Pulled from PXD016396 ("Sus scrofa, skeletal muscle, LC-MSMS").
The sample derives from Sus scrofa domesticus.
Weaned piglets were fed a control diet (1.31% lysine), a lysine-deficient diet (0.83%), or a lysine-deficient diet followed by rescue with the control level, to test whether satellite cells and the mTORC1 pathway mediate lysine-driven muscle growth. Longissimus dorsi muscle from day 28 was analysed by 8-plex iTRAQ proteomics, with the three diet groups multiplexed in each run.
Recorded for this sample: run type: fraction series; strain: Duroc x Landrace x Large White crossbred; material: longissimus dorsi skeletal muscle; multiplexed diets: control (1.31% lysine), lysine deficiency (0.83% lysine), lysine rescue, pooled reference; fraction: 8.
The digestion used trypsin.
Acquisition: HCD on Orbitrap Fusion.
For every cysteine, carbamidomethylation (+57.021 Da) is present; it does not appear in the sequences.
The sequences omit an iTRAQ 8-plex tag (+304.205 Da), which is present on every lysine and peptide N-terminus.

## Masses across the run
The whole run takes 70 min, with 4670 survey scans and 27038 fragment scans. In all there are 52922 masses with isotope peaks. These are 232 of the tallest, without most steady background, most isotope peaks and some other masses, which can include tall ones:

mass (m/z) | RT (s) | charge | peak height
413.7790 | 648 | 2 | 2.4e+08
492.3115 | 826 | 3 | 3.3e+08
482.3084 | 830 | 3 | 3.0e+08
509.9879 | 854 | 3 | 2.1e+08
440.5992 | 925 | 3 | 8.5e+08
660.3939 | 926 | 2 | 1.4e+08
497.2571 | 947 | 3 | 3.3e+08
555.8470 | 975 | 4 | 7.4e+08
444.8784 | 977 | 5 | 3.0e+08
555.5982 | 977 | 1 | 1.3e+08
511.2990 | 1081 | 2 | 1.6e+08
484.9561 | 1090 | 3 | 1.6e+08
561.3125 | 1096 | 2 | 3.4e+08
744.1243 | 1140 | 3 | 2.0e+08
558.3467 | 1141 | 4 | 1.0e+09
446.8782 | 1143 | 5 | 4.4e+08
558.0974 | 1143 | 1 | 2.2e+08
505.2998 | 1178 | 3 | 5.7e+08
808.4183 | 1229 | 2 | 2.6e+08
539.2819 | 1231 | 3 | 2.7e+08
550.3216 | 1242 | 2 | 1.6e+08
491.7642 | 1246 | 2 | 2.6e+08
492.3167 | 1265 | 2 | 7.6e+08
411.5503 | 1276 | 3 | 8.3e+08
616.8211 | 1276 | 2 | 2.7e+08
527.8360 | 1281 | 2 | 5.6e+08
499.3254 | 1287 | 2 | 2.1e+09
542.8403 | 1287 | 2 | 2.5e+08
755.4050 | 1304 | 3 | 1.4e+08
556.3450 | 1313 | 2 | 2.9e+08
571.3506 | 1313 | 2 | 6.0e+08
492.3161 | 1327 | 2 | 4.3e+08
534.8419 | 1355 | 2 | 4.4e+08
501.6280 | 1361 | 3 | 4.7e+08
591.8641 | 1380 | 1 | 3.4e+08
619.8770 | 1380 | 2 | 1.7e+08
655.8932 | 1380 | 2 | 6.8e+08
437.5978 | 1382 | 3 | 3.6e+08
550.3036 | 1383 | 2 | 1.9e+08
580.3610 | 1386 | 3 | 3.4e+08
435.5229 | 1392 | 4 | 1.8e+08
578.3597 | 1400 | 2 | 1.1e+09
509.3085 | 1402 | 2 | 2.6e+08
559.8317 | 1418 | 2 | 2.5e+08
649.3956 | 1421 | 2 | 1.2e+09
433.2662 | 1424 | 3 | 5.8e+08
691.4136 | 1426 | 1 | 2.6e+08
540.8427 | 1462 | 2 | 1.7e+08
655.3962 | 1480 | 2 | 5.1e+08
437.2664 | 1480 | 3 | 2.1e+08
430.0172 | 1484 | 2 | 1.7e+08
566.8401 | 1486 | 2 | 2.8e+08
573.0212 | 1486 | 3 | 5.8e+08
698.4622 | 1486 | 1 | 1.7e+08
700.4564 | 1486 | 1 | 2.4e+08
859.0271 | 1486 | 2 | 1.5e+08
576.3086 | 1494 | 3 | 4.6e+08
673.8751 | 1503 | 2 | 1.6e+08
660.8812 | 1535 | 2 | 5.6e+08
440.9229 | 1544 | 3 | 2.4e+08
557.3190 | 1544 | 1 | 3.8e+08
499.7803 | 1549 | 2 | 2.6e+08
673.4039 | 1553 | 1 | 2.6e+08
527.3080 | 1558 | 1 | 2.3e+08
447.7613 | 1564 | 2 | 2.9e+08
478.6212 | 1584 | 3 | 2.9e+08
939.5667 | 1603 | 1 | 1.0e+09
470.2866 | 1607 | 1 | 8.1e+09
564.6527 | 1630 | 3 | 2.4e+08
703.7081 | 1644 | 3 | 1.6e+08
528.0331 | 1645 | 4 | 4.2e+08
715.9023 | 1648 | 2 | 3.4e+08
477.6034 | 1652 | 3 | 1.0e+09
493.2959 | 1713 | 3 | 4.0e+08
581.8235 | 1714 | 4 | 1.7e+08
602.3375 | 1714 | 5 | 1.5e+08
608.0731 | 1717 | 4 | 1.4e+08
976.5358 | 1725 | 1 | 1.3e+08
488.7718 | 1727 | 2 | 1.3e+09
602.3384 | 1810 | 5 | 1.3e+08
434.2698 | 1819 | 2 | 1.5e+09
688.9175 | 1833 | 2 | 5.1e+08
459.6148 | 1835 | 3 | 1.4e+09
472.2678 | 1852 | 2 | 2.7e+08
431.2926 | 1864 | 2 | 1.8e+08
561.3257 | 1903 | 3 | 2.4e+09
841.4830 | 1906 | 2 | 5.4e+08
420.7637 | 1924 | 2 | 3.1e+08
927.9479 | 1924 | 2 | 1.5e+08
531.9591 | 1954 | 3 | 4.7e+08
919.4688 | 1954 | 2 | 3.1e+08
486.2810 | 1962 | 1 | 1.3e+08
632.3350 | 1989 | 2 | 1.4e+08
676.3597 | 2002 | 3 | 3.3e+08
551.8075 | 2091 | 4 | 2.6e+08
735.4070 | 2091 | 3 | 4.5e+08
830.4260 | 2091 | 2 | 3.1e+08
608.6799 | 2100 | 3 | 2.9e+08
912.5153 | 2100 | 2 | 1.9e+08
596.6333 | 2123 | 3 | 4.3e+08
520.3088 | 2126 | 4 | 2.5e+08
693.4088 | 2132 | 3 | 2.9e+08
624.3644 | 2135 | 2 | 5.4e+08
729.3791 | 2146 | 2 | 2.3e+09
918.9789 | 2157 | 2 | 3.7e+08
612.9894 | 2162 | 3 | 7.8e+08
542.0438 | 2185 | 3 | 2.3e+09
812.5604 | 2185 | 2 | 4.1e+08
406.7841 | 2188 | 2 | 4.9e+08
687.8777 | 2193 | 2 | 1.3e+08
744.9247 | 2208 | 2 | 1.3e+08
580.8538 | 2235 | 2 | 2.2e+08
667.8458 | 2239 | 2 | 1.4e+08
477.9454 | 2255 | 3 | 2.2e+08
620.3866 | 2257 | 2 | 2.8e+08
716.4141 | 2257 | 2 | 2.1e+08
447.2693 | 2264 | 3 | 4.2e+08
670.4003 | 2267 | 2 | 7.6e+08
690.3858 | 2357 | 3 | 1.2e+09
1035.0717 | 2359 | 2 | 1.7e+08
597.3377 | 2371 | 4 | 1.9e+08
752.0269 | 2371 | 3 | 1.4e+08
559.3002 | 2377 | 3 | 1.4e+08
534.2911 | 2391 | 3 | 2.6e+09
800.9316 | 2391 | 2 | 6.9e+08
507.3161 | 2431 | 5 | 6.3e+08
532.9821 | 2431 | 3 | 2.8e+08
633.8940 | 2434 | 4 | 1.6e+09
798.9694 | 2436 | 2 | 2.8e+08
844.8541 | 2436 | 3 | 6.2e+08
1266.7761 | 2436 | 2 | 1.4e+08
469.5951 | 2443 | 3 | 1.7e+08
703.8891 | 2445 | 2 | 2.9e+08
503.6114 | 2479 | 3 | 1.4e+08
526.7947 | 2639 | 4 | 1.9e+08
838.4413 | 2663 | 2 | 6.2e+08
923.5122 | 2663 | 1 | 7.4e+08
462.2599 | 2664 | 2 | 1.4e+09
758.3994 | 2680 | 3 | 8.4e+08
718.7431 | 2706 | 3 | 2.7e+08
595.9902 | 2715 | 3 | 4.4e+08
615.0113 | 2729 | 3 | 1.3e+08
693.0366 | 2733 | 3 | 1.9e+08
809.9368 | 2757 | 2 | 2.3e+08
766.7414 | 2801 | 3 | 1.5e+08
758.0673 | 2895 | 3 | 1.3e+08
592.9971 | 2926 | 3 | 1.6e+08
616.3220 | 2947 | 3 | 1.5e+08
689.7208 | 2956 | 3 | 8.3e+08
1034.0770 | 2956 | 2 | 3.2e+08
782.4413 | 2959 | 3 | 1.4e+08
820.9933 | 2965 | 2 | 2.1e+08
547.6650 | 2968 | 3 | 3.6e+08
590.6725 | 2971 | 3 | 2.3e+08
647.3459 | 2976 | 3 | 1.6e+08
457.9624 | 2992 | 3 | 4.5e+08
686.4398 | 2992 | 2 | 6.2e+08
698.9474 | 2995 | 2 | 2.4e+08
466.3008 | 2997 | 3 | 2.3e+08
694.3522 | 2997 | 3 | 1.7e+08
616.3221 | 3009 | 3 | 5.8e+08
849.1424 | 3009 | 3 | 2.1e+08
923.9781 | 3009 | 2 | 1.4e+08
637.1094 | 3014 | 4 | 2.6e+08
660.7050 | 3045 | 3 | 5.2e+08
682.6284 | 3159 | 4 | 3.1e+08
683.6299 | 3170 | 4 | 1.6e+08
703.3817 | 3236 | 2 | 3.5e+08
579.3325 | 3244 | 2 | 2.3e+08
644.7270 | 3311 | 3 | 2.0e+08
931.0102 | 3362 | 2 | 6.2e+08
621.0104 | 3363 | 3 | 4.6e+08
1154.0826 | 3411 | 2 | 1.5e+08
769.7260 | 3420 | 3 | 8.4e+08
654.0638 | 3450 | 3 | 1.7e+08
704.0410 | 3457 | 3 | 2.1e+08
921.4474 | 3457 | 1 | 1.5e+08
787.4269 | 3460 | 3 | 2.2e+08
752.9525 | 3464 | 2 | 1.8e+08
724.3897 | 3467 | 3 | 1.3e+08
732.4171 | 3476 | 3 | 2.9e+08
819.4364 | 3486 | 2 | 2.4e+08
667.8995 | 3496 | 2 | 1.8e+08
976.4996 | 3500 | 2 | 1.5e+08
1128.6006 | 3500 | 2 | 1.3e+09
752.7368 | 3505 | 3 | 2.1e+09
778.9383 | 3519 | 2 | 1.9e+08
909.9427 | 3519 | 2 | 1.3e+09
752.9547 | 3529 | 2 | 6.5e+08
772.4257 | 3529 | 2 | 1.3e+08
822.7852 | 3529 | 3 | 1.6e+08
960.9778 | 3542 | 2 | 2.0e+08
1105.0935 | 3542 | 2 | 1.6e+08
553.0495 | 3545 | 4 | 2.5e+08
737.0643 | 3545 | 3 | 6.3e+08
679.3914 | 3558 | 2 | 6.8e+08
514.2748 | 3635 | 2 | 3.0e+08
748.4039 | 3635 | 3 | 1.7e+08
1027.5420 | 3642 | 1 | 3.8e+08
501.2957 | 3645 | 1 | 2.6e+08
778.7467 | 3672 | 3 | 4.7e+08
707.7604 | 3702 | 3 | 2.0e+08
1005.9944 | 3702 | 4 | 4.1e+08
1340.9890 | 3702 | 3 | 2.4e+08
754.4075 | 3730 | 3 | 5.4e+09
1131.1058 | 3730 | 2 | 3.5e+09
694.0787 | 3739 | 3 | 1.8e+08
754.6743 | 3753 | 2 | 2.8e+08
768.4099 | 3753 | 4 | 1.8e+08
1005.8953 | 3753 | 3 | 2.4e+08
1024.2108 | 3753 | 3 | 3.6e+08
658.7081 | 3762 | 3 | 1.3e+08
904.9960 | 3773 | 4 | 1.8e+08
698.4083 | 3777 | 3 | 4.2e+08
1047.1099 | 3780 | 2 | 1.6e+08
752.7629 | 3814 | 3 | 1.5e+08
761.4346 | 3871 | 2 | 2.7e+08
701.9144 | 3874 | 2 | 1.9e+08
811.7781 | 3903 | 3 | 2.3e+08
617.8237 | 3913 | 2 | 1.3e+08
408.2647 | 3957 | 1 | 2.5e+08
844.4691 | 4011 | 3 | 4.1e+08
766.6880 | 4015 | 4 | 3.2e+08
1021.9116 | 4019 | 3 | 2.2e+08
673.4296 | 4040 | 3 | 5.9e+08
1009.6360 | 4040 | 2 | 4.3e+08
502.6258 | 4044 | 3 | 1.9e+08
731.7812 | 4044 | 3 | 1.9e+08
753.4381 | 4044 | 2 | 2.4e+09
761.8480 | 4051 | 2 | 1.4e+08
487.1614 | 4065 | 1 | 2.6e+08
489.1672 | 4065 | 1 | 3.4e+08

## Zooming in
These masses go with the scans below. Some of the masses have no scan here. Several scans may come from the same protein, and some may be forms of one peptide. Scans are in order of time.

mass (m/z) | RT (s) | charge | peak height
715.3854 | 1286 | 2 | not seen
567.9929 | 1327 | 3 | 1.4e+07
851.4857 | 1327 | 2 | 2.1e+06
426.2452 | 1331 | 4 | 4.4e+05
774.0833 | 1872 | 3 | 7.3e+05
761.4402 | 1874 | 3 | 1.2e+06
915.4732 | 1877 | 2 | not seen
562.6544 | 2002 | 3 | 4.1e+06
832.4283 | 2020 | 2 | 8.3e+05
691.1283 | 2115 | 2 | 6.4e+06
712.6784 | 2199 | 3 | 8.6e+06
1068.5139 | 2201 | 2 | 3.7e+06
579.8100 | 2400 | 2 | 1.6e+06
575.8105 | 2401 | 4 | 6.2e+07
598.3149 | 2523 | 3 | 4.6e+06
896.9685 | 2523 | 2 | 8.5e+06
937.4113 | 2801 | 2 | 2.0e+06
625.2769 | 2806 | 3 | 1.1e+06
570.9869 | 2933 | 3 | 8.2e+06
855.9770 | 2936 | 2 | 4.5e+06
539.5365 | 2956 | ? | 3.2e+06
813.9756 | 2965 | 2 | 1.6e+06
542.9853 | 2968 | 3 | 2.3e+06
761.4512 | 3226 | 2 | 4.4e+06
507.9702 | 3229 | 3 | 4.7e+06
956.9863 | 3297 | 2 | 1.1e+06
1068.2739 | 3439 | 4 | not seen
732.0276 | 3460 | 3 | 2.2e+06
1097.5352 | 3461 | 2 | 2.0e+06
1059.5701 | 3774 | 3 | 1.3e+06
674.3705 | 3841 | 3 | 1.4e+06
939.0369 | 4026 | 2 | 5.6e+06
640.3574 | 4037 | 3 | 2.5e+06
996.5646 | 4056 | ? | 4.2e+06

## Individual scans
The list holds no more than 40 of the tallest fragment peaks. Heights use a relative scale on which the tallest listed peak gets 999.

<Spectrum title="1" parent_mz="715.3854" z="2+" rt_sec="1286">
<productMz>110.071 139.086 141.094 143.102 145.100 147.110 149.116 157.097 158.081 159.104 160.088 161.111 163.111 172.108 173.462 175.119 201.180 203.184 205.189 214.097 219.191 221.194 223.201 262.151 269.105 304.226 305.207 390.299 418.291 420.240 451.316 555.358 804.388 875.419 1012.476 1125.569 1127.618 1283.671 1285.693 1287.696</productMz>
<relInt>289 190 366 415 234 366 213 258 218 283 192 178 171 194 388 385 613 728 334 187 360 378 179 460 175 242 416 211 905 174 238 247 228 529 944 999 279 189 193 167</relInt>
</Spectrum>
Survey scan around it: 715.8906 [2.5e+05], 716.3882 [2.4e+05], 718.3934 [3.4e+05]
Ranked matches:
- LHAVNAEESR: 0.99
From: ACB domain-containing protein (A0A8D1CW86)
Fragment ions: y1 at 175.119, y2 at 262.151, y7 at 804.388, y8 at 875.419, y9 at 1012.476, b1 at 418.291, b2 at 555.358, a1 at 390.299, imm(H) at 110.071

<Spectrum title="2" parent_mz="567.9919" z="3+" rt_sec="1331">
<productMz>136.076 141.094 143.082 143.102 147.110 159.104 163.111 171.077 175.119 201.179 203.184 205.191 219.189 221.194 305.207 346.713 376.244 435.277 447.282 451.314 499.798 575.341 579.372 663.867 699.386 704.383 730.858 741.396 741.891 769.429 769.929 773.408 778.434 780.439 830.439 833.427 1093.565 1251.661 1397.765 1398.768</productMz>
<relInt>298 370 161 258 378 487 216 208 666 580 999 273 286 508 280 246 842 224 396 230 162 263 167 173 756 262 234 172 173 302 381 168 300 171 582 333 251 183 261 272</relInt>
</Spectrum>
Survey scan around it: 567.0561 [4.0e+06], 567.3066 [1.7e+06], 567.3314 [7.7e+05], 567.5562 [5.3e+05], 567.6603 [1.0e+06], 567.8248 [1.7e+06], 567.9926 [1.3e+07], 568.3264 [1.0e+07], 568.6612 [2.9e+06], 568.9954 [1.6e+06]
Ranked matches:
- AAQEEYVKR: 0.99
From: Fructose-bisphosphate aldolase (ALDOA, A0A8D1HN75)
Fragment ions: y1 at 175.119, y4 2+ at 435.277, y5 2+ at 499.798, y8 2+ at 663.867, b1 at 376.244, b2 at 447.282, b3 at 575.341, b4 at 704.383, b5 at 833.427, imm(Y) at 136.076

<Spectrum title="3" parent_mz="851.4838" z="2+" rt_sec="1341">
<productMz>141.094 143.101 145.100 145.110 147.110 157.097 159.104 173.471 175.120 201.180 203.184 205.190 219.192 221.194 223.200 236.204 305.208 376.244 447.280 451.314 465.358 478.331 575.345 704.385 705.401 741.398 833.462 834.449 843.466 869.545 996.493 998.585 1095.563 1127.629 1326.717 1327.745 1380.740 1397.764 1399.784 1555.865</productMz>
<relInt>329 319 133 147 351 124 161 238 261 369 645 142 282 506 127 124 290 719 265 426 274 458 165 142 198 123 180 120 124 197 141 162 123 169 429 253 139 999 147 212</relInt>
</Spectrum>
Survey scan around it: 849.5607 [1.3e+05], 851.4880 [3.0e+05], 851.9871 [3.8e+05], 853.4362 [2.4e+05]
The same neutral mass as scan 2, at another charge and at about the same time. Recurring here: that scan's b1, b2, b3, b4 and y1.
Ranked matches:
- AAQEEYVKR: 0.99
From: Fructose-bisphosphate aldolase (ALDOA, A0A8D1HN75)
Fragment ions: y1 at 175.120, y4 at 869.545, y5 at 998.585, y6 at 1127.629, y8 at 1326.717, b1 at 376.244, b2 at 447.280, b3 at 575.345, b4 at 704.385, b6 at 996.493, b7 at 1095.563, intact tag at 305.208

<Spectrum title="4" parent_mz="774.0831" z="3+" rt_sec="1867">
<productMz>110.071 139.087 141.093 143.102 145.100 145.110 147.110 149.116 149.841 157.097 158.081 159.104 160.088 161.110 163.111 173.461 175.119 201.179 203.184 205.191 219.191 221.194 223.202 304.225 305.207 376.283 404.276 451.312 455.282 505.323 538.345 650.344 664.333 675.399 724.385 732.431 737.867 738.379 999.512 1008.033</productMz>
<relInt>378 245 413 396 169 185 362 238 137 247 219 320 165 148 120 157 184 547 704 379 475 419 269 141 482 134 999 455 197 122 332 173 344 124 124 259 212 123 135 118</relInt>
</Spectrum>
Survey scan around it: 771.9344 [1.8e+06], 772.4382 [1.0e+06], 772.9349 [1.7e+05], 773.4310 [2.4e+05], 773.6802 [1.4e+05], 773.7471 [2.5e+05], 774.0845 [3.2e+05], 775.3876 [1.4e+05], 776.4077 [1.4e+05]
Ranked matches:
- KGDECEFLGHSK via the M+1 peak: 0.99
From: Elongation factor Tu (A0A4X1UAP2)
Fragment ions: y1 at 451.312, y2 at 538.345, y3 at 675.399, b3 2+ at 455.282, b6 2+ at 664.333, b7 2+ at 737.867, imm(H) at 110.071, intact tag at 305.207

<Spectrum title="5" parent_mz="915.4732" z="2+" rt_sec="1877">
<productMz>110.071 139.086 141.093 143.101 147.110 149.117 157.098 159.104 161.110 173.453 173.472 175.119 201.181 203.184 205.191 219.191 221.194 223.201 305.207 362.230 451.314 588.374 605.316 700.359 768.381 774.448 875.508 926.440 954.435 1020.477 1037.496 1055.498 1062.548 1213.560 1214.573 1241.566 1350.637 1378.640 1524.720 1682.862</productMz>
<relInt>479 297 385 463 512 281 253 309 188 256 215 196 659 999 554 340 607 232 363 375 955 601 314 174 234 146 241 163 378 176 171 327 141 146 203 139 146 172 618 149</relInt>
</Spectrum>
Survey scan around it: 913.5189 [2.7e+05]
Ranked matches: unassigned

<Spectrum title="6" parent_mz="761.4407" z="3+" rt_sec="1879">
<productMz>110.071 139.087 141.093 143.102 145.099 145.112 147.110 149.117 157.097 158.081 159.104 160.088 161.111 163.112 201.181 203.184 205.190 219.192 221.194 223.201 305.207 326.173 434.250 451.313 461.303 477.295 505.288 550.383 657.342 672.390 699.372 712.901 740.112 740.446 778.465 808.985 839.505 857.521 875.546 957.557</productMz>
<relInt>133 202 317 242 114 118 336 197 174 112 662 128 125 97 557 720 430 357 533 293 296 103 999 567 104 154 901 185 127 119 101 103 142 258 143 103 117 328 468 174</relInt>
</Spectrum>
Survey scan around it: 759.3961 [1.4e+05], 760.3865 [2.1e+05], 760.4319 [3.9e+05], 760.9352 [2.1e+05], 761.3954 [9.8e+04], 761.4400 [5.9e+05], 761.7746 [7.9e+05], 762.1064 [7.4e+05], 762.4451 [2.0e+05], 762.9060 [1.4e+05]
Ranked matches:
- EAPPM(ox)EKPEVVK: 0.90
From: Small ribosomal subunit protein uS19 (RPS15, P62844)
Fragment ions: y1 at 451.313, y2 at 550.383, y5 at 875.546, b1 at 434.250, b2 at 505.288, y5-H2O at 857.521, a2 at 477.295, intact tag at 305.207

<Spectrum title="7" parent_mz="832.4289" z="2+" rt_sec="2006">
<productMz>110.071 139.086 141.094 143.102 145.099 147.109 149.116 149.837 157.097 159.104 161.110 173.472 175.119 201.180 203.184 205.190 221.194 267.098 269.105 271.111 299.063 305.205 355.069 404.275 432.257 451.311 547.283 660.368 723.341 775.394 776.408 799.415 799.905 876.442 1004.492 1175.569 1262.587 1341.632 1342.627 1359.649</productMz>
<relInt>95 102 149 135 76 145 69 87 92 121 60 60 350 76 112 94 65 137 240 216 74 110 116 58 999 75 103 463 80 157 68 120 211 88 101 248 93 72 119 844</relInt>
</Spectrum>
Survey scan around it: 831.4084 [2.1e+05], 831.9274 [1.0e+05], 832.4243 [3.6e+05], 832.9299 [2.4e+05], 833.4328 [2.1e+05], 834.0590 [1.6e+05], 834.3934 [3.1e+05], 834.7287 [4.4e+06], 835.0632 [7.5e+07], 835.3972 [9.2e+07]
Ranked matches:
- PSGNQTDLDGSLR: 0.99
From: Leiomodin-3 (A0A4X1VCX9)
Fragment ions: y1 at 175.119, y4 at 432.257, y5 at 547.283, y7 at 775.394, y8 at 876.442, y11 at 1175.569, y12 at 1262.587, b4 at 660.368, b7 at 1004.492

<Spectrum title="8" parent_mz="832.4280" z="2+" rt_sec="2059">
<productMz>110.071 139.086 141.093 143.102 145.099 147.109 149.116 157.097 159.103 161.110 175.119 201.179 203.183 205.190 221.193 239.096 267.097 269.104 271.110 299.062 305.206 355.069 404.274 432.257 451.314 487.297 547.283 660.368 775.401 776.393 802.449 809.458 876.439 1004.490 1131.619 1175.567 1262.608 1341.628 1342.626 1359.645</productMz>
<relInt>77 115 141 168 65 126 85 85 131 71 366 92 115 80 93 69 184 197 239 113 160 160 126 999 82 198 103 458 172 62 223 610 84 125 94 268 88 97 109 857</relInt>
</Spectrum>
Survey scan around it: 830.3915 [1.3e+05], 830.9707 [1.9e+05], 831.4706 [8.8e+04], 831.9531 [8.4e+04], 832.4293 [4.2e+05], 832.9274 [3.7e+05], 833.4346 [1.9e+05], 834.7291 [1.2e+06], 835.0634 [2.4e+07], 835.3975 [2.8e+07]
The same precursor as scan 7. Shared peaks include scan 7's b7, y1, y4, y5, y7, y8, y11 and y12.
Ranked matches:
- PSGNQTDLDGSLR: 0.99
From: Leiomodin-3 (A0A4X1VCX9)
Fragment ions: y1 at 175.119, y4 at 432.257, y5 at 547.283, y7 at 775.401, y8 at 876.439, y11 at 1175.567, y12 at 1262.608, b4 at 660.368, b7 at 1004.490, b11-NH3 at 1359.645

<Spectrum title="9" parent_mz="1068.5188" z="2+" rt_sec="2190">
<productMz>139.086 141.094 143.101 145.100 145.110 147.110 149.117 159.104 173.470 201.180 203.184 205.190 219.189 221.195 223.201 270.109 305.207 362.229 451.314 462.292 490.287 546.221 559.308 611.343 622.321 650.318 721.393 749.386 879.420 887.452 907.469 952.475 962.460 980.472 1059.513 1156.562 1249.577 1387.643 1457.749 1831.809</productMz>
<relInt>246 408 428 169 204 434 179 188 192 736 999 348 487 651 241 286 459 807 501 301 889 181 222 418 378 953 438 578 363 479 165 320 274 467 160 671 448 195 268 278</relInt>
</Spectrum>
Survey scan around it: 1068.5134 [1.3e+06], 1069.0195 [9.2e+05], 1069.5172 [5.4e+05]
Ranked matches: unknown

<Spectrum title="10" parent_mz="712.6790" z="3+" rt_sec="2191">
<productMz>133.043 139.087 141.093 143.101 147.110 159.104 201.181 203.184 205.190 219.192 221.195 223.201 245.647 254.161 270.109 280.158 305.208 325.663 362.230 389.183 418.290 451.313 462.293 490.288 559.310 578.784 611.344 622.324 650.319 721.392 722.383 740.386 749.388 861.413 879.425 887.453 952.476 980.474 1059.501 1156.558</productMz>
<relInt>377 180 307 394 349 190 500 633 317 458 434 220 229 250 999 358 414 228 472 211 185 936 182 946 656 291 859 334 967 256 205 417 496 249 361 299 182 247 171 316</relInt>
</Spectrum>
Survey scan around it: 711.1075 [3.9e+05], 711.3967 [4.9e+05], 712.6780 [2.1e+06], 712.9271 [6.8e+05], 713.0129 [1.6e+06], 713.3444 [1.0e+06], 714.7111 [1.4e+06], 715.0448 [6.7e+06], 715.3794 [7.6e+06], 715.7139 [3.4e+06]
Ranked matches: unassigned

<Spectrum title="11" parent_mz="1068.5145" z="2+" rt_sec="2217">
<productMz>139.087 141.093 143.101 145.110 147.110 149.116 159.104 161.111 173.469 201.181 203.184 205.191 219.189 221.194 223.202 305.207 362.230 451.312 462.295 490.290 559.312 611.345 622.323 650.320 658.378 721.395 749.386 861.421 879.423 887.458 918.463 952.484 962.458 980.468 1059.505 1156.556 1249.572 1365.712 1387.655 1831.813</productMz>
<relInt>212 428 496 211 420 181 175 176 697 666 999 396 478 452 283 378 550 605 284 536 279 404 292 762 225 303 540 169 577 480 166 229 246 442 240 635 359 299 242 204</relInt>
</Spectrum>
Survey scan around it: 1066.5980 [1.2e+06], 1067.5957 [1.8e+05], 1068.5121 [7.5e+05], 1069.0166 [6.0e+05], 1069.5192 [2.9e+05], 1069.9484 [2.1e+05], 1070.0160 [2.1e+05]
Ranked matches: none found

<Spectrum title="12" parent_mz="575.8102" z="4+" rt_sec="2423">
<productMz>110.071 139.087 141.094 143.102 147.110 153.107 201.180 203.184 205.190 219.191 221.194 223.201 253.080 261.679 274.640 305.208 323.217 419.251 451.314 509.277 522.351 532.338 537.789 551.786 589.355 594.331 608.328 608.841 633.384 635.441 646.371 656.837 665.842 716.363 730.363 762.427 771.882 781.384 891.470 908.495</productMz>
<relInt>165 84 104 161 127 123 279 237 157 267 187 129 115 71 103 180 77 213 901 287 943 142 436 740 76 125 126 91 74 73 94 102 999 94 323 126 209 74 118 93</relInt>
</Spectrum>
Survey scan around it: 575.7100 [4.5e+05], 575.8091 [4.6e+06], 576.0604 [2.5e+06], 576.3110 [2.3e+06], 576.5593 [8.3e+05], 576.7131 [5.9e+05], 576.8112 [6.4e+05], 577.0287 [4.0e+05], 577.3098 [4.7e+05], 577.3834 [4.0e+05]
Ranked matches: unknown

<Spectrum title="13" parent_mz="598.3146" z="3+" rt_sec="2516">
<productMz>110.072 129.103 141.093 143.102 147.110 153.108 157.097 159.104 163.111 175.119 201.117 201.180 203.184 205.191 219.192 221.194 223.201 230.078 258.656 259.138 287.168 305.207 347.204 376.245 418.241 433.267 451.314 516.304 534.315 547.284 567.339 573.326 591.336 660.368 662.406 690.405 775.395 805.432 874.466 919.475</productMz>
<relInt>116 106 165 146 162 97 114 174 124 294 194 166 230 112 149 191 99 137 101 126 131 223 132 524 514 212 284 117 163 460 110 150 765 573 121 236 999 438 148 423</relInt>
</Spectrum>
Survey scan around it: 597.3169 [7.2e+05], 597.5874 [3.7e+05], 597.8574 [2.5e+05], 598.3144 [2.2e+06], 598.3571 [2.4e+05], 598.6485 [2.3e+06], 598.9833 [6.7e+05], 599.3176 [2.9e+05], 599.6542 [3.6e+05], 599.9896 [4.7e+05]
Ranked matches:
- AGTGVDNVDLEAATR: 0.99
From: D-3-phosphoglycerate dehydrogenase (PHGDH, A5GFY8)
Fragment ions: y1 at 175.119, y3 at 347.204, y4 at 418.241, y5 at 547.284, y6 at 660.368, y7 at 775.395, y8 at 874.466, b1 at 376.245, b2 at 433.267, b3 at 534.315, b4 at 591.336, b5 at 690.405, b6 at 805.432, b7 at 919.475, y2-NH3 at 259.138, b3-H2O at 516.304, b4-H2O at 573.326, internal GV-CO at 129.103, internal GV at 157.097, internal DN at 230.078

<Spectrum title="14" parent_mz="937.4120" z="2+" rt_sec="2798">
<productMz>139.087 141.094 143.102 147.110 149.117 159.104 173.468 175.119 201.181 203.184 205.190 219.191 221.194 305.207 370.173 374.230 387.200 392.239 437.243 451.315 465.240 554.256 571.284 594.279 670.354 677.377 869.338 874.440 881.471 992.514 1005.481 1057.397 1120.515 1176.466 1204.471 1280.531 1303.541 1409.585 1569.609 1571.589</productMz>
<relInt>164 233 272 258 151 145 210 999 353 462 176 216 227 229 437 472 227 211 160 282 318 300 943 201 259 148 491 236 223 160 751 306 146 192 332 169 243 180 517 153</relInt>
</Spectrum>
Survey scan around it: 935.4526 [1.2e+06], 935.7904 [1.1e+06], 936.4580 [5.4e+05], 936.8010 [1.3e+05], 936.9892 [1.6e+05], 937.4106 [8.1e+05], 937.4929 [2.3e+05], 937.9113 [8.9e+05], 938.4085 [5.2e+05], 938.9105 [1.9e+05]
Ranked matches:
- CECDMGFVPSPDR: 0.99
From: a variant or close relative of Fibrillin-1 (FBN1, Q9TV36)
Fragment ions: y1 at 175.119, y3 at 387.200, y5 at 571.284, y6 at 670.354, y8 at 874.440, y9 at 1005.481, y10 at 1120.515, y11 at 1280.531, y12 at 1409.585, b1 at 465.240, b2 at 594.279, b4 at 869.338, b6 at 1057.397, b7 at 1204.471, b8 at 1303.541, y3-NH3 at 370.173, y5-NH3 at 554.256, a1 at 437.243

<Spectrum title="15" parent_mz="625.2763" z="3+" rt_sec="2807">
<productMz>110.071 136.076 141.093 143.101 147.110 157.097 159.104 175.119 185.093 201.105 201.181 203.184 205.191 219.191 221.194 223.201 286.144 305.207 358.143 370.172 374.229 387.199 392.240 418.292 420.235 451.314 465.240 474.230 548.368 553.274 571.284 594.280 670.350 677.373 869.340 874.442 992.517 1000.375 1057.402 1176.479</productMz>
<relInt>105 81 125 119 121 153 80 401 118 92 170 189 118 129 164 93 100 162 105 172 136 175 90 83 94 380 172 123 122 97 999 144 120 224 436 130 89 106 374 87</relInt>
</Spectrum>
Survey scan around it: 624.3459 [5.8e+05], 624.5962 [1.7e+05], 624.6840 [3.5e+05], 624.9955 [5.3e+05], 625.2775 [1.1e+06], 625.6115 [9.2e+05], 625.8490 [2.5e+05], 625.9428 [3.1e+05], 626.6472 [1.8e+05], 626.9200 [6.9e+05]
The same neutral mass as scan 14, in a different charge state and at about the same time. Shared peaks include that scan's b2, b4, b6, y1, y3, y5, y6 and y8.
Ranked matches:
- CECDMGFVPSPDR: 0.99
From: a variant or close relative of Fibrillin-1 (FBN1, Q9TV36)
Fragment ions: y1 at 175.119, y3 at 387.199, y4 at 474.230, y5 at 571.284, y5 2+ at 286.144, y6 at 670.350, y8 at 874.442, b1 at 465.240, b2 at 594.280, b4 at 869.340, b5 at 1000.375, b6 at 1057.402, y3-NH3 at 370.172, y5-H2O at 553.274, internal PS-CO at 157.097, internal PS at 185.093

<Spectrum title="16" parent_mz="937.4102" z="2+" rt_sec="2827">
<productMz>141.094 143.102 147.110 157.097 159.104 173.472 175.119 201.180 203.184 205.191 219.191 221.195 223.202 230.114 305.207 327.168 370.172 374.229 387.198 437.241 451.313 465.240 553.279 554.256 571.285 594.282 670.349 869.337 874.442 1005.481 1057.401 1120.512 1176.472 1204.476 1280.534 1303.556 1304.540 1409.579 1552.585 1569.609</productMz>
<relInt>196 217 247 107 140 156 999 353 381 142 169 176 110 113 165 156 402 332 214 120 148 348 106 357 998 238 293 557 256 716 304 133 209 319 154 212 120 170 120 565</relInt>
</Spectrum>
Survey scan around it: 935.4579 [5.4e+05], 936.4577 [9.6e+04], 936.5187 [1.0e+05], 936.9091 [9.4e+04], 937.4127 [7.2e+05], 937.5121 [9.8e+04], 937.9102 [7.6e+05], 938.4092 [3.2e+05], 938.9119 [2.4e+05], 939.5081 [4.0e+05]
The same neutral mass as scan 15, in a different charge state and at about the same time. Recurring here: that scan's b2, b4, b6, y1, y3, y5, y6 and y8.
Ranked matches:
- CECDMGFVPSPDR: 0.99
From: a variant or close relative of Fibrillin-1 (FBN1, Q9TV36)
Fragment ions: y1 at 175.119, y3 at 387.198, y5 at 571.285, y6 at 670.349, y8 at 874.442, y9 at 1005.481, y10 at 1120.512, y11 at 1280.534, y12 at 1409.579, b1 at 465.240, b2 at 594.282, b4 at 869.337, b6 at 1057.401, b7 at 1204.476, b8 at 1303.556, y3-NH3 at 370.172, y5-H2O at 553.279, y5-NH3 at 554.256, y6-NH3 2+ at 327.168, a1 at 437.241, a7 at 1176.472

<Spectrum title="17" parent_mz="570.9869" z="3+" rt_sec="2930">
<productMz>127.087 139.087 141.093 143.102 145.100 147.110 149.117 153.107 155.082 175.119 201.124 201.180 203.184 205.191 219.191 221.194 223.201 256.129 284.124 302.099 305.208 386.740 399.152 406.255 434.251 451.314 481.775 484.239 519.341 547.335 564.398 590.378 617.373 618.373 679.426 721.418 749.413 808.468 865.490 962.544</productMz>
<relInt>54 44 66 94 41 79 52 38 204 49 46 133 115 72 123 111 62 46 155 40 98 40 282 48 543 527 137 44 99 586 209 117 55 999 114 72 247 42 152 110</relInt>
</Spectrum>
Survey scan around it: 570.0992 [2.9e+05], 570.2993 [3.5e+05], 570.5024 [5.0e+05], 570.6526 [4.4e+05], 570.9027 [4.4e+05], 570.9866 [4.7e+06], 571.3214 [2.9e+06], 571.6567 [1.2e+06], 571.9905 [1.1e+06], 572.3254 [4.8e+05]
Ranked matches:
- ELAMPGEDLK: 0.99
From: Elongation factor Tu (A0A4X1UAP2)
Fragment ions: y1 at 451.314, y2 at 564.398, y3 at 679.426, y4 at 808.468, y5 at 865.490, y6 at 962.544, y6 2+ at 481.775, b1 at 434.251, b2 at 547.335, b3 at 618.373, b4 at 749.413, a1 at 406.255, a2 at 519.341, a3 at 590.378, a4 at 721.418, internal PG-CO at 127.087, internal PG at 155.082, internal PGE at 284.124, internal GED at 302.099, internal PGED at 399.152

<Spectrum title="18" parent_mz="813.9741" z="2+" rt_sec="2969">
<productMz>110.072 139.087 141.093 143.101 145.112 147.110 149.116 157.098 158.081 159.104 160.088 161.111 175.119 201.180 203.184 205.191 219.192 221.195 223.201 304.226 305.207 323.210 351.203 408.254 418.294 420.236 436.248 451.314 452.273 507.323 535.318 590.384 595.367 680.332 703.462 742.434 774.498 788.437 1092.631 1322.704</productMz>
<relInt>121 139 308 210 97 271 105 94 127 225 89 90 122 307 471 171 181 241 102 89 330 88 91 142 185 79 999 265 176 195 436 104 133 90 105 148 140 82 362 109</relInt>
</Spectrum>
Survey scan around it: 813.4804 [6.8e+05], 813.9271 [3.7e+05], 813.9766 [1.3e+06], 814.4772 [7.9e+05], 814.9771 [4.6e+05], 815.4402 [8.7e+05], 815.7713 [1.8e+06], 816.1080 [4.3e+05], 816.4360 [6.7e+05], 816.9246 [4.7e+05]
Ranked matches:
- MVPGPVFGSK: 0.80
From: Lectin, mannose binding 2 (A0A8D2BUM3), if the peptide is right
Fragment ions: y1 at 451.314, y3 at 595.367, y4 at 742.434, y8 at 1092.631, b1 at 436.248, b2 at 535.318, a1 at 408.254, a2 at 507.323

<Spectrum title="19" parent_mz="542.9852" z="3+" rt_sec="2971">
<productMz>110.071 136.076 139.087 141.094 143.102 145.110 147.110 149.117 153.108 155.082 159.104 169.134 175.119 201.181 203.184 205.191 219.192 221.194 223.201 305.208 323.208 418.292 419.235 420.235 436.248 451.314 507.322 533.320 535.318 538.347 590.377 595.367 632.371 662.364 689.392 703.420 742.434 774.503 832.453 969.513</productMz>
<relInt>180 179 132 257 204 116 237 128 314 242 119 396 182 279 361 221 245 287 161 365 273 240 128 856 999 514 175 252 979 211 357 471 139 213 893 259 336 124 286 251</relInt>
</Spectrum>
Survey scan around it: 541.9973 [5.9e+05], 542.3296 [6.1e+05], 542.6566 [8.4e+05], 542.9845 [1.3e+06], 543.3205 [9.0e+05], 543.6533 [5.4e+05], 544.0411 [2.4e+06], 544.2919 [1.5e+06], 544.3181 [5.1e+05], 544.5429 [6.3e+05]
Ranked matches:
- MVPGPVFGSK: 0.99
From: Lectin, mannose binding 2 (A0A8D2BUM3)
Fragment ions: y1 at 451.314, y2 at 538.347, y3 at 595.367, y4 at 742.434, b1 at 436.248, b2 at 535.318, b3 at 632.371, b4 at 689.392, a2 at 507.322

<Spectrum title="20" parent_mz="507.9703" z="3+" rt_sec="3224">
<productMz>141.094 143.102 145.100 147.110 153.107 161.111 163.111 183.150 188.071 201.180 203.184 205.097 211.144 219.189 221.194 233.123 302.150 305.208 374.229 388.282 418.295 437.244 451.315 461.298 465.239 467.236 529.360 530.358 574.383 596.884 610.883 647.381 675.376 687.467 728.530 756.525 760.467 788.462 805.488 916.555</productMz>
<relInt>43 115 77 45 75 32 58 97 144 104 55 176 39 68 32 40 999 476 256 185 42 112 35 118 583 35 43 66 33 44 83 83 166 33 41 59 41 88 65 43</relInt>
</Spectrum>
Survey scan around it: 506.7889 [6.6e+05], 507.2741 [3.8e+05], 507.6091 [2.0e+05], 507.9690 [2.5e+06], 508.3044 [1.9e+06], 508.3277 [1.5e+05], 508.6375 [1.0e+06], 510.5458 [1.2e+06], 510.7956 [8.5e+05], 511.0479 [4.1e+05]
Ranked matches:
- CPLLKPW: 0.98
From: Fructose-bisphosphate aldolase (ALDOA, A0A8D1HN75)
Fragment ions: y1 at 205.097, y2 at 302.150, b1 at 465.239, b3 at 675.376, b4 at 788.462, b5 2+ at 610.883, a1 at 437.244, a3 at 647.381, a4 at 760.467, internal PL-CO at 183.150, internal PL at 211.144, internal KP at 530.358, internal PLLK at 756.525

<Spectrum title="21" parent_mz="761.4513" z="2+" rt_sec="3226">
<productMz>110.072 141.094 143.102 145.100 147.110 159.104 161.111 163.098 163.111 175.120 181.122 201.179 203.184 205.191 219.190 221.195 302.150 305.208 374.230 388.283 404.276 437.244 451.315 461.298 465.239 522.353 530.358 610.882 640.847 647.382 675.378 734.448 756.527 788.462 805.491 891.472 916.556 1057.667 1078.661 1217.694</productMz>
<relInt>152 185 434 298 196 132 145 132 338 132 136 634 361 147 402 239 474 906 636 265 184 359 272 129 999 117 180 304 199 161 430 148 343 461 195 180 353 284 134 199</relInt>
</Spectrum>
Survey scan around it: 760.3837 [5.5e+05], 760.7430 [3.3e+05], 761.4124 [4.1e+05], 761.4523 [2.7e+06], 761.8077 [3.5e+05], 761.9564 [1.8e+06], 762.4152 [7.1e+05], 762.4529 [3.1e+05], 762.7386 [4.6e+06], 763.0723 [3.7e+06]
The same neutral mass as scan 20, at another charge and at about the same time. Shared peaks include scan 20's b1, b3, b4, b5 2+ and y2.
Ranked matches:
- CPLLKPW: 0.90
From: Fructose-bisphosphate aldolase (ALDOA, A0A8D1HN75)
Fragment ions: y2 at 302.150, y3 at 734.448, y6 at 1057.667, b1 at 465.239, b3 at 675.378, b4 at 788.462, b5 2+ at 610.882, a1 at 437.244, a3 at 647.382, internal PLLK at 756.527

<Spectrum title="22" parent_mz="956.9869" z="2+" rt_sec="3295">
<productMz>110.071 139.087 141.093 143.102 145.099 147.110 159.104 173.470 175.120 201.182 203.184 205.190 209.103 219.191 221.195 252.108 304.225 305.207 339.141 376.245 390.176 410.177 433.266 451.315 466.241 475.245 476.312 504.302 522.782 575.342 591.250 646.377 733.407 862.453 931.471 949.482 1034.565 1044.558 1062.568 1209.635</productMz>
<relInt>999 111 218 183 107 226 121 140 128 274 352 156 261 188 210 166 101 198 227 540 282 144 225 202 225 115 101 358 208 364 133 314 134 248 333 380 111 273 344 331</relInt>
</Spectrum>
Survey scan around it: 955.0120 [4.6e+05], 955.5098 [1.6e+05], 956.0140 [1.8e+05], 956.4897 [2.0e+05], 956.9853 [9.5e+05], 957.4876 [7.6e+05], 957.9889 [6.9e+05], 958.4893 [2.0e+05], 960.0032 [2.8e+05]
Ranked matches:
- AGAAASESLFISNHAY: 0.99
From: Fructose-bisphosphate aldolase (ALDOA, A0A8D1HN75)
Fragment ions: y3 at 390.176, y5 at 591.250, b1 at 376.245, b2 at 433.266, b3 at 504.302, b4 at 575.342, b5 at 646.377, b6 at 733.407, b7 at 862.453, b8 at 949.482, b9 at 1062.568, b10 at 1209.635, b8-H2O at 931.471, b9-H2O at 1044.558, a3 at 476.312, a9 at 1034.565, internal HA at 209.103, internal NH at 252.108, internal SNH at 339.141, internal SNHA at 410.177, imm(H) at 110.071

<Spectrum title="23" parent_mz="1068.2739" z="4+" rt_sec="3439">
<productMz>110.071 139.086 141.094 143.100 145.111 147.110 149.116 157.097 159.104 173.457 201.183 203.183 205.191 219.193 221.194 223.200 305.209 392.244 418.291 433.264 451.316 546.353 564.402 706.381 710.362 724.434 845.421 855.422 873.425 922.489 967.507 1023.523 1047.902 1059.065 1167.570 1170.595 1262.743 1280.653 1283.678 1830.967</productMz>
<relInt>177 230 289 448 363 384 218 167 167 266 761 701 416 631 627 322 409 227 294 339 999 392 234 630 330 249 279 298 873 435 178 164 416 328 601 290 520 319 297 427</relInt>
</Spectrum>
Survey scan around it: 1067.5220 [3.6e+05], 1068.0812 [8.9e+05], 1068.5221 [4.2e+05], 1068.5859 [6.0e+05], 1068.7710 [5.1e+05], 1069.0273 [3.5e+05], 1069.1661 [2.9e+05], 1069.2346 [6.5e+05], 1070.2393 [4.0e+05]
Ranked matches:
- QICPYGSGIIVGPDDSAVDMDECKEPDVCK via the M+3 peak: 0.90
From: Fibrillin-1 (FBN1, Q9TV36)
Fragment ions: y1 at 451.316, y5 at 922.489, b1 at 433.264, b2 at 546.353, b3 at 706.381, b6 at 1023.523, b8 at 1167.570, b9 at 1280.653, intact tag at 305.209

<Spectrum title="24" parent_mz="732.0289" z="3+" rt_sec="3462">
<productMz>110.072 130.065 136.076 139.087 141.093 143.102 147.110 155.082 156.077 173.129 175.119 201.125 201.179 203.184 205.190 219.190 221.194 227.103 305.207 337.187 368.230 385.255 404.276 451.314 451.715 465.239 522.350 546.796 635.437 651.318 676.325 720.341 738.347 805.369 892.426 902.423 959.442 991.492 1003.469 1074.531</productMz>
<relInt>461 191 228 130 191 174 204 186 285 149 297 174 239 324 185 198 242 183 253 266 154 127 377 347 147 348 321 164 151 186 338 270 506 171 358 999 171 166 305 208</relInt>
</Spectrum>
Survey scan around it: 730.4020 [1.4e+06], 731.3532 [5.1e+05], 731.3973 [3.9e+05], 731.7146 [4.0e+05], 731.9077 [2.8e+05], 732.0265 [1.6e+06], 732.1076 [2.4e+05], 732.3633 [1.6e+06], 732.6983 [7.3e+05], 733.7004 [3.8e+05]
Ranked matches:
- CWSPGVTVTPEMCPIR: 0.99
From: Fibrillin-1 (FBN1, Q9TV36)
Fragment ions: y1 at 175.119, y3 at 385.255, y5 at 676.325, y6 at 805.369, y7 at 902.423, y7 2+ at 451.715, y8 at 1003.469, b1 at 465.239, b2 at 651.318, b3 at 738.347, b5 at 892.426, b6 at 991.492, y3-NH3 at 368.230, b3-H2O at 720.341, b7-H2O at 1074.531, internal PG at 155.082, internal VT-CO at 173.129, internal VT at 201.125, internal PE at 227.103

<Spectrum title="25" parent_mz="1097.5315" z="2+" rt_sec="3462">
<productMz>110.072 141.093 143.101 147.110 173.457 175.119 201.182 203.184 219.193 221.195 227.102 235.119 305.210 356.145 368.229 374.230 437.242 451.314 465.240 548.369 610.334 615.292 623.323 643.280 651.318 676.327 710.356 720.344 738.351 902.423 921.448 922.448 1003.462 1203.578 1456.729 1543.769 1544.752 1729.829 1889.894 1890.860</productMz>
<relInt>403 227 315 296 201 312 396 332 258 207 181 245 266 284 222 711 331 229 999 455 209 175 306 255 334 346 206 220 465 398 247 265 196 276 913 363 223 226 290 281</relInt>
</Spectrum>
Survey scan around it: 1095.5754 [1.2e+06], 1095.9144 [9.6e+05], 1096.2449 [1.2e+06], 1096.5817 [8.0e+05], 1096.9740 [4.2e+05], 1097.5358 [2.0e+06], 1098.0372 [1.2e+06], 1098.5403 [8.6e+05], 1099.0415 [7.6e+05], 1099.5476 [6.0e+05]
The same neutral mass as scan 24, at another charge and at about the same time. The peaks in common include scan 24's b1, b2, b3, y1, y5, y7 and y8.
Ranked matches:
- CWSPGVTVTPEMCPIR: 0.99
From: Fibrillin-1 (FBN1, Q9TV36)
Fragment ions: y1 at 175.119, y5 at 676.327, y7 at 902.423, y8 at 1003.462, y10 at 1203.578, y13 at 1456.729, y14 at 1543.769, y15 at 1729.829, b1 at 465.240, b2 at 651.318, b3 at 738.351, y3-NH3 at 368.229, b3-H2O at 720.344, a1 at 437.242, a2 at 623.323, a3 at 710.356, internal PE at 227.102, intact tag at 305.210

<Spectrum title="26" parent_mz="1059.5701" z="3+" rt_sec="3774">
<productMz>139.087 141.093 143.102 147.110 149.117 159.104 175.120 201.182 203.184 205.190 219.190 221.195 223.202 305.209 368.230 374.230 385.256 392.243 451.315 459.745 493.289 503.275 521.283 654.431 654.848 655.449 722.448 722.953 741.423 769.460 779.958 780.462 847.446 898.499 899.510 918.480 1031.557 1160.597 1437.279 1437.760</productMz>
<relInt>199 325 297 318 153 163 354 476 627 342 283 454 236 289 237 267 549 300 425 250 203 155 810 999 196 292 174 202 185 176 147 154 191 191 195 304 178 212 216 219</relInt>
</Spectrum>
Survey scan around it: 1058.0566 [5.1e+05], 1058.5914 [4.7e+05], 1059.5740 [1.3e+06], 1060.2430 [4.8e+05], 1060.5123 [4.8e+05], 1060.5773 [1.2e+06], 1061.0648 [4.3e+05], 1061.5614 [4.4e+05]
Ranked matches:
- SEPTQALELTEDDIKEDGIVPLR: 0.99
From: Thioredoxin-like protein 1 (TXNL1, A0A4X1U2X0)
Fragment ions: y1 at 175.120, y3 at 385.256, y6 at 654.431, y7 at 769.460, y8 at 898.499, y10 2+ at 722.448, y11 2+ at 779.958, b1 at 392.243, b2 at 521.283, b5 at 847.446, b6 at 918.480, b7 at 1031.557, b8 at 1160.597, y3-NH3 at 368.230, b2-H2O at 503.275, a2 at 493.289, y10 2+ M+1 at 722.953, y11 2+ M+1 at 780.462

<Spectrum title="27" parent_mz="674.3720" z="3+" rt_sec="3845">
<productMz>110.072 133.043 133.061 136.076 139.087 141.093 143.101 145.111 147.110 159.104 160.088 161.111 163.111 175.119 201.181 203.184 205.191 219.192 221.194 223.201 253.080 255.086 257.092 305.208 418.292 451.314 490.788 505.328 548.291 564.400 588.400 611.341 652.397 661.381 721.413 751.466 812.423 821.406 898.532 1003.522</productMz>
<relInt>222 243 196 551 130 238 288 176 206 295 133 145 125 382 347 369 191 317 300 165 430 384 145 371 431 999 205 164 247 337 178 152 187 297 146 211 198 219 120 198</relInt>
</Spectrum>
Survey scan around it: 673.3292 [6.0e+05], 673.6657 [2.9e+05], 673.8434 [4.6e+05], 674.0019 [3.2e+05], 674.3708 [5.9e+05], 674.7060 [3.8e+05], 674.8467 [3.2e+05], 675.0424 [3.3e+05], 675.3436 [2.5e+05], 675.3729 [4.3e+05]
Ranked matches:
- GGELCLSMASFLK: 0.90
From: Acyl-CoA thioesterase 2 (A0A8D0R351)
Fragment ions: y1 at 451.314, y2 at 564.400, b3 at 548.291, b4 at 661.381, b5 at 821.406, b7-H2O at 1003.522, imm(C(cam)) at 133.043, intact tag at 305.208

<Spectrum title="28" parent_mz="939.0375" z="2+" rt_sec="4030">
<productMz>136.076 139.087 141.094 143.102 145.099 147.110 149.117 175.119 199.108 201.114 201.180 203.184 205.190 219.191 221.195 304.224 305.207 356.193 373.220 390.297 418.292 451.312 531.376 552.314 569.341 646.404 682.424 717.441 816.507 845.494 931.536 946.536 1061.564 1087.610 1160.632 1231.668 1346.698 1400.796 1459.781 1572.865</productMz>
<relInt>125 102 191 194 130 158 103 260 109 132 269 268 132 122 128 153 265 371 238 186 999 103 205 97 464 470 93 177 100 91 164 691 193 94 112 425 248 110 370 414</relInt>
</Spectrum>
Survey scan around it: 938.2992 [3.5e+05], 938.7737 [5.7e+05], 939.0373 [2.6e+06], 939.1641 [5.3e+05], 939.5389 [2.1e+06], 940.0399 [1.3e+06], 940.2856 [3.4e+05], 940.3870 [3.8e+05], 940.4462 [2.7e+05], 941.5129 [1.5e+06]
Ranked matches:
- LLDAVDTYIPVPTR: 0.99
From: Elongation factor Tu (A0A4X1UAP2)
Fragment ions: y1 at 175.119, y3 at 373.220, y5 at 569.341, y6 at 682.424, y7 at 845.494, y8 at 946.536, y9 at 1061.564, y10 at 1160.632, y11 at 1231.668, y12 at 1346.698, y13 at 1459.781, b1 at 418.292, b2 at 531.376, b3 at 646.404, b4 at 717.441, b5 at 816.507, b6 at 931.536, y3-NH3 at 356.193, y5-NH3 at 552.314, internal PT at 199.108, imm(Y) at 136.076

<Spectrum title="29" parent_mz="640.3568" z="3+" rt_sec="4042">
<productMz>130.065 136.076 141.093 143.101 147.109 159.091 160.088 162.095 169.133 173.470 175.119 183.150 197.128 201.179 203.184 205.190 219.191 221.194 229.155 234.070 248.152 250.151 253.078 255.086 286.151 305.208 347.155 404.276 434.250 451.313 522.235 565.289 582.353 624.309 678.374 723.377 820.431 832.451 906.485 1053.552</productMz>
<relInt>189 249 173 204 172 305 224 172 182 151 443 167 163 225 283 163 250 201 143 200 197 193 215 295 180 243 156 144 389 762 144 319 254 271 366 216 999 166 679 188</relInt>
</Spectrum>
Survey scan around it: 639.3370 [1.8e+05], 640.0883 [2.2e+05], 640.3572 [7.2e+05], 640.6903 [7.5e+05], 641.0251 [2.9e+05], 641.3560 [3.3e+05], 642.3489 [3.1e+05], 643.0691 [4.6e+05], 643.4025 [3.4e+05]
Ranked matches:
- EMLLDFVNAMK: 0.95
From: Leiomodin-3 (A0A4X1VCX9)
Fragment ions: y1 at 451.313, y2 at 582.353, b1 at 434.250, b2 at 565.289, b3 at 678.374, b5 at 906.485, b6 at 1053.552, intact tag at 305.208

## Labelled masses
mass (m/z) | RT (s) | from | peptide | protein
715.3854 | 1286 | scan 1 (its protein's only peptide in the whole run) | LHAVNAEESR | ACB domain-containing protein (A0A8D1CW86) (rests on one peptide)
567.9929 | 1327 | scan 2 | AAQEEYVKR | ALDOA
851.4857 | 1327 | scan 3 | AAQEEYVKR | ALDOA
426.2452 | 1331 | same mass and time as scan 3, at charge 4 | AAQEEYVKR | ALDOA
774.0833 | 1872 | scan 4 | KGDECEFLGHSK via the M+1 peak | Elongation factor Tu (A0A4X1UAP2)
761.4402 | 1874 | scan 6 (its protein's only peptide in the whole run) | EAPPM(ox)EKPEVVK | RPS15 (rests on one peptide)
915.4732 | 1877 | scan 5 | no label | -
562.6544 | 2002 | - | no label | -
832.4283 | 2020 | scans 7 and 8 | PSGNQTDLDGSLR | Leiomodin-3 (A0A4X1VCX9)
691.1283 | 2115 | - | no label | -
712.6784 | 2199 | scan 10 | no label | -
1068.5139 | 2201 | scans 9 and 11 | no label | -
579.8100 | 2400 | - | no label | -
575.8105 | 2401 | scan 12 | no label | -
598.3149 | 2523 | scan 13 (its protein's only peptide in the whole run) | AGTGVDNVDLEAATR | PHGDH (rests on one peptide)
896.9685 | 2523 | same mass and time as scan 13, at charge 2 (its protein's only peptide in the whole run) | AGTGVDNVDLEAATR | PHGDH (rests on one peptide)
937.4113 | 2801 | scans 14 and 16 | CECDMGFVPSPDR | a variant or close relative of FBN1
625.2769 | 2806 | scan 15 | CECDMGFVPSPDR | a variant or close relative of FBN1
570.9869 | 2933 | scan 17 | ELAMPGEDLK | Elongation factor Tu (A0A4X1UAP2)
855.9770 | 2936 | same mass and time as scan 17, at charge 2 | ELAMPGEDLK | Elongation factor Tu (A0A4X1UAP2)
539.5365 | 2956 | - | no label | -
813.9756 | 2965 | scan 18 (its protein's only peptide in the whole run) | MVPGPVFGSK (uncertain) | Lectin, mannose binding 2 (A0A8D2BUM3), if the peptide is right (rests on one peptide)
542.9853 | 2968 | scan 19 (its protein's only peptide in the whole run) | MVPGPVFGSK | Lectin, mannose binding 2 (A0A8D2BUM3) (rests on one peptide)
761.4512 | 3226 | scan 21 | CPLLKPW | ALDOA
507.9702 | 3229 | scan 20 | CPLLKPW | ALDOA
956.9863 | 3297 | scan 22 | AGAAASESLFISNHAY | ALDOA
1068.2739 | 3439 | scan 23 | QICPYGSGIIVGPDDSAVDMDECKEPDVCK via the M+3 peak | FBN1
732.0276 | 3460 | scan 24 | CWSPGVTVTPEMCPIR | FBN1
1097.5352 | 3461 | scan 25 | CWSPGVTVTPEMCPIR | FBN1
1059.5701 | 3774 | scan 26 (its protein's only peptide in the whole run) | SEPTQALELTEDDIKEDGIVPLR | TXNL1 (rests on one peptide)
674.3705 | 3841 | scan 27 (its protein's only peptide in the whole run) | GGELCLSMASFLK | Acyl-CoA thioesterase 2 (A0A8D0R351) (rests on one peptide)
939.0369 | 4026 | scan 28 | LLDAVDTYIPVPTR | Elongation factor Tu (A0A4X1UAP2)
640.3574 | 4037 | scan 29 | EMLLDFVNAMK | Leiomodin-3 (A0A4X1VCX9)
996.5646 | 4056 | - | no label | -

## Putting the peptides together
- Scans 2, 3, 20, 21 and 22: 3 peptides of Fructose-bisphosphate aldolase (ALDOA, A0A8D1HN75). These scans cover residues 462-468, 495-503 and 521-536 of its 536 residues.
- Scans 4, 17 and 28: 3 peptides of Elongation factor Tu (A0A4X1UAP2). These scans cover residues 362-375, 409-420 and 519-528 of its 575 residues.
- Scans 7, 8 and 29: 2 peptides of Leiomodin-3 (A0A4X1VCX9). These scans cover residues 239-251 and 274-284 of its 564 residues.
- Scans 14, 15, 16, 23, 24 and 25: 3 peptides of Fibrillin-1 (FBN1, Q9TV36) or of its close relatives.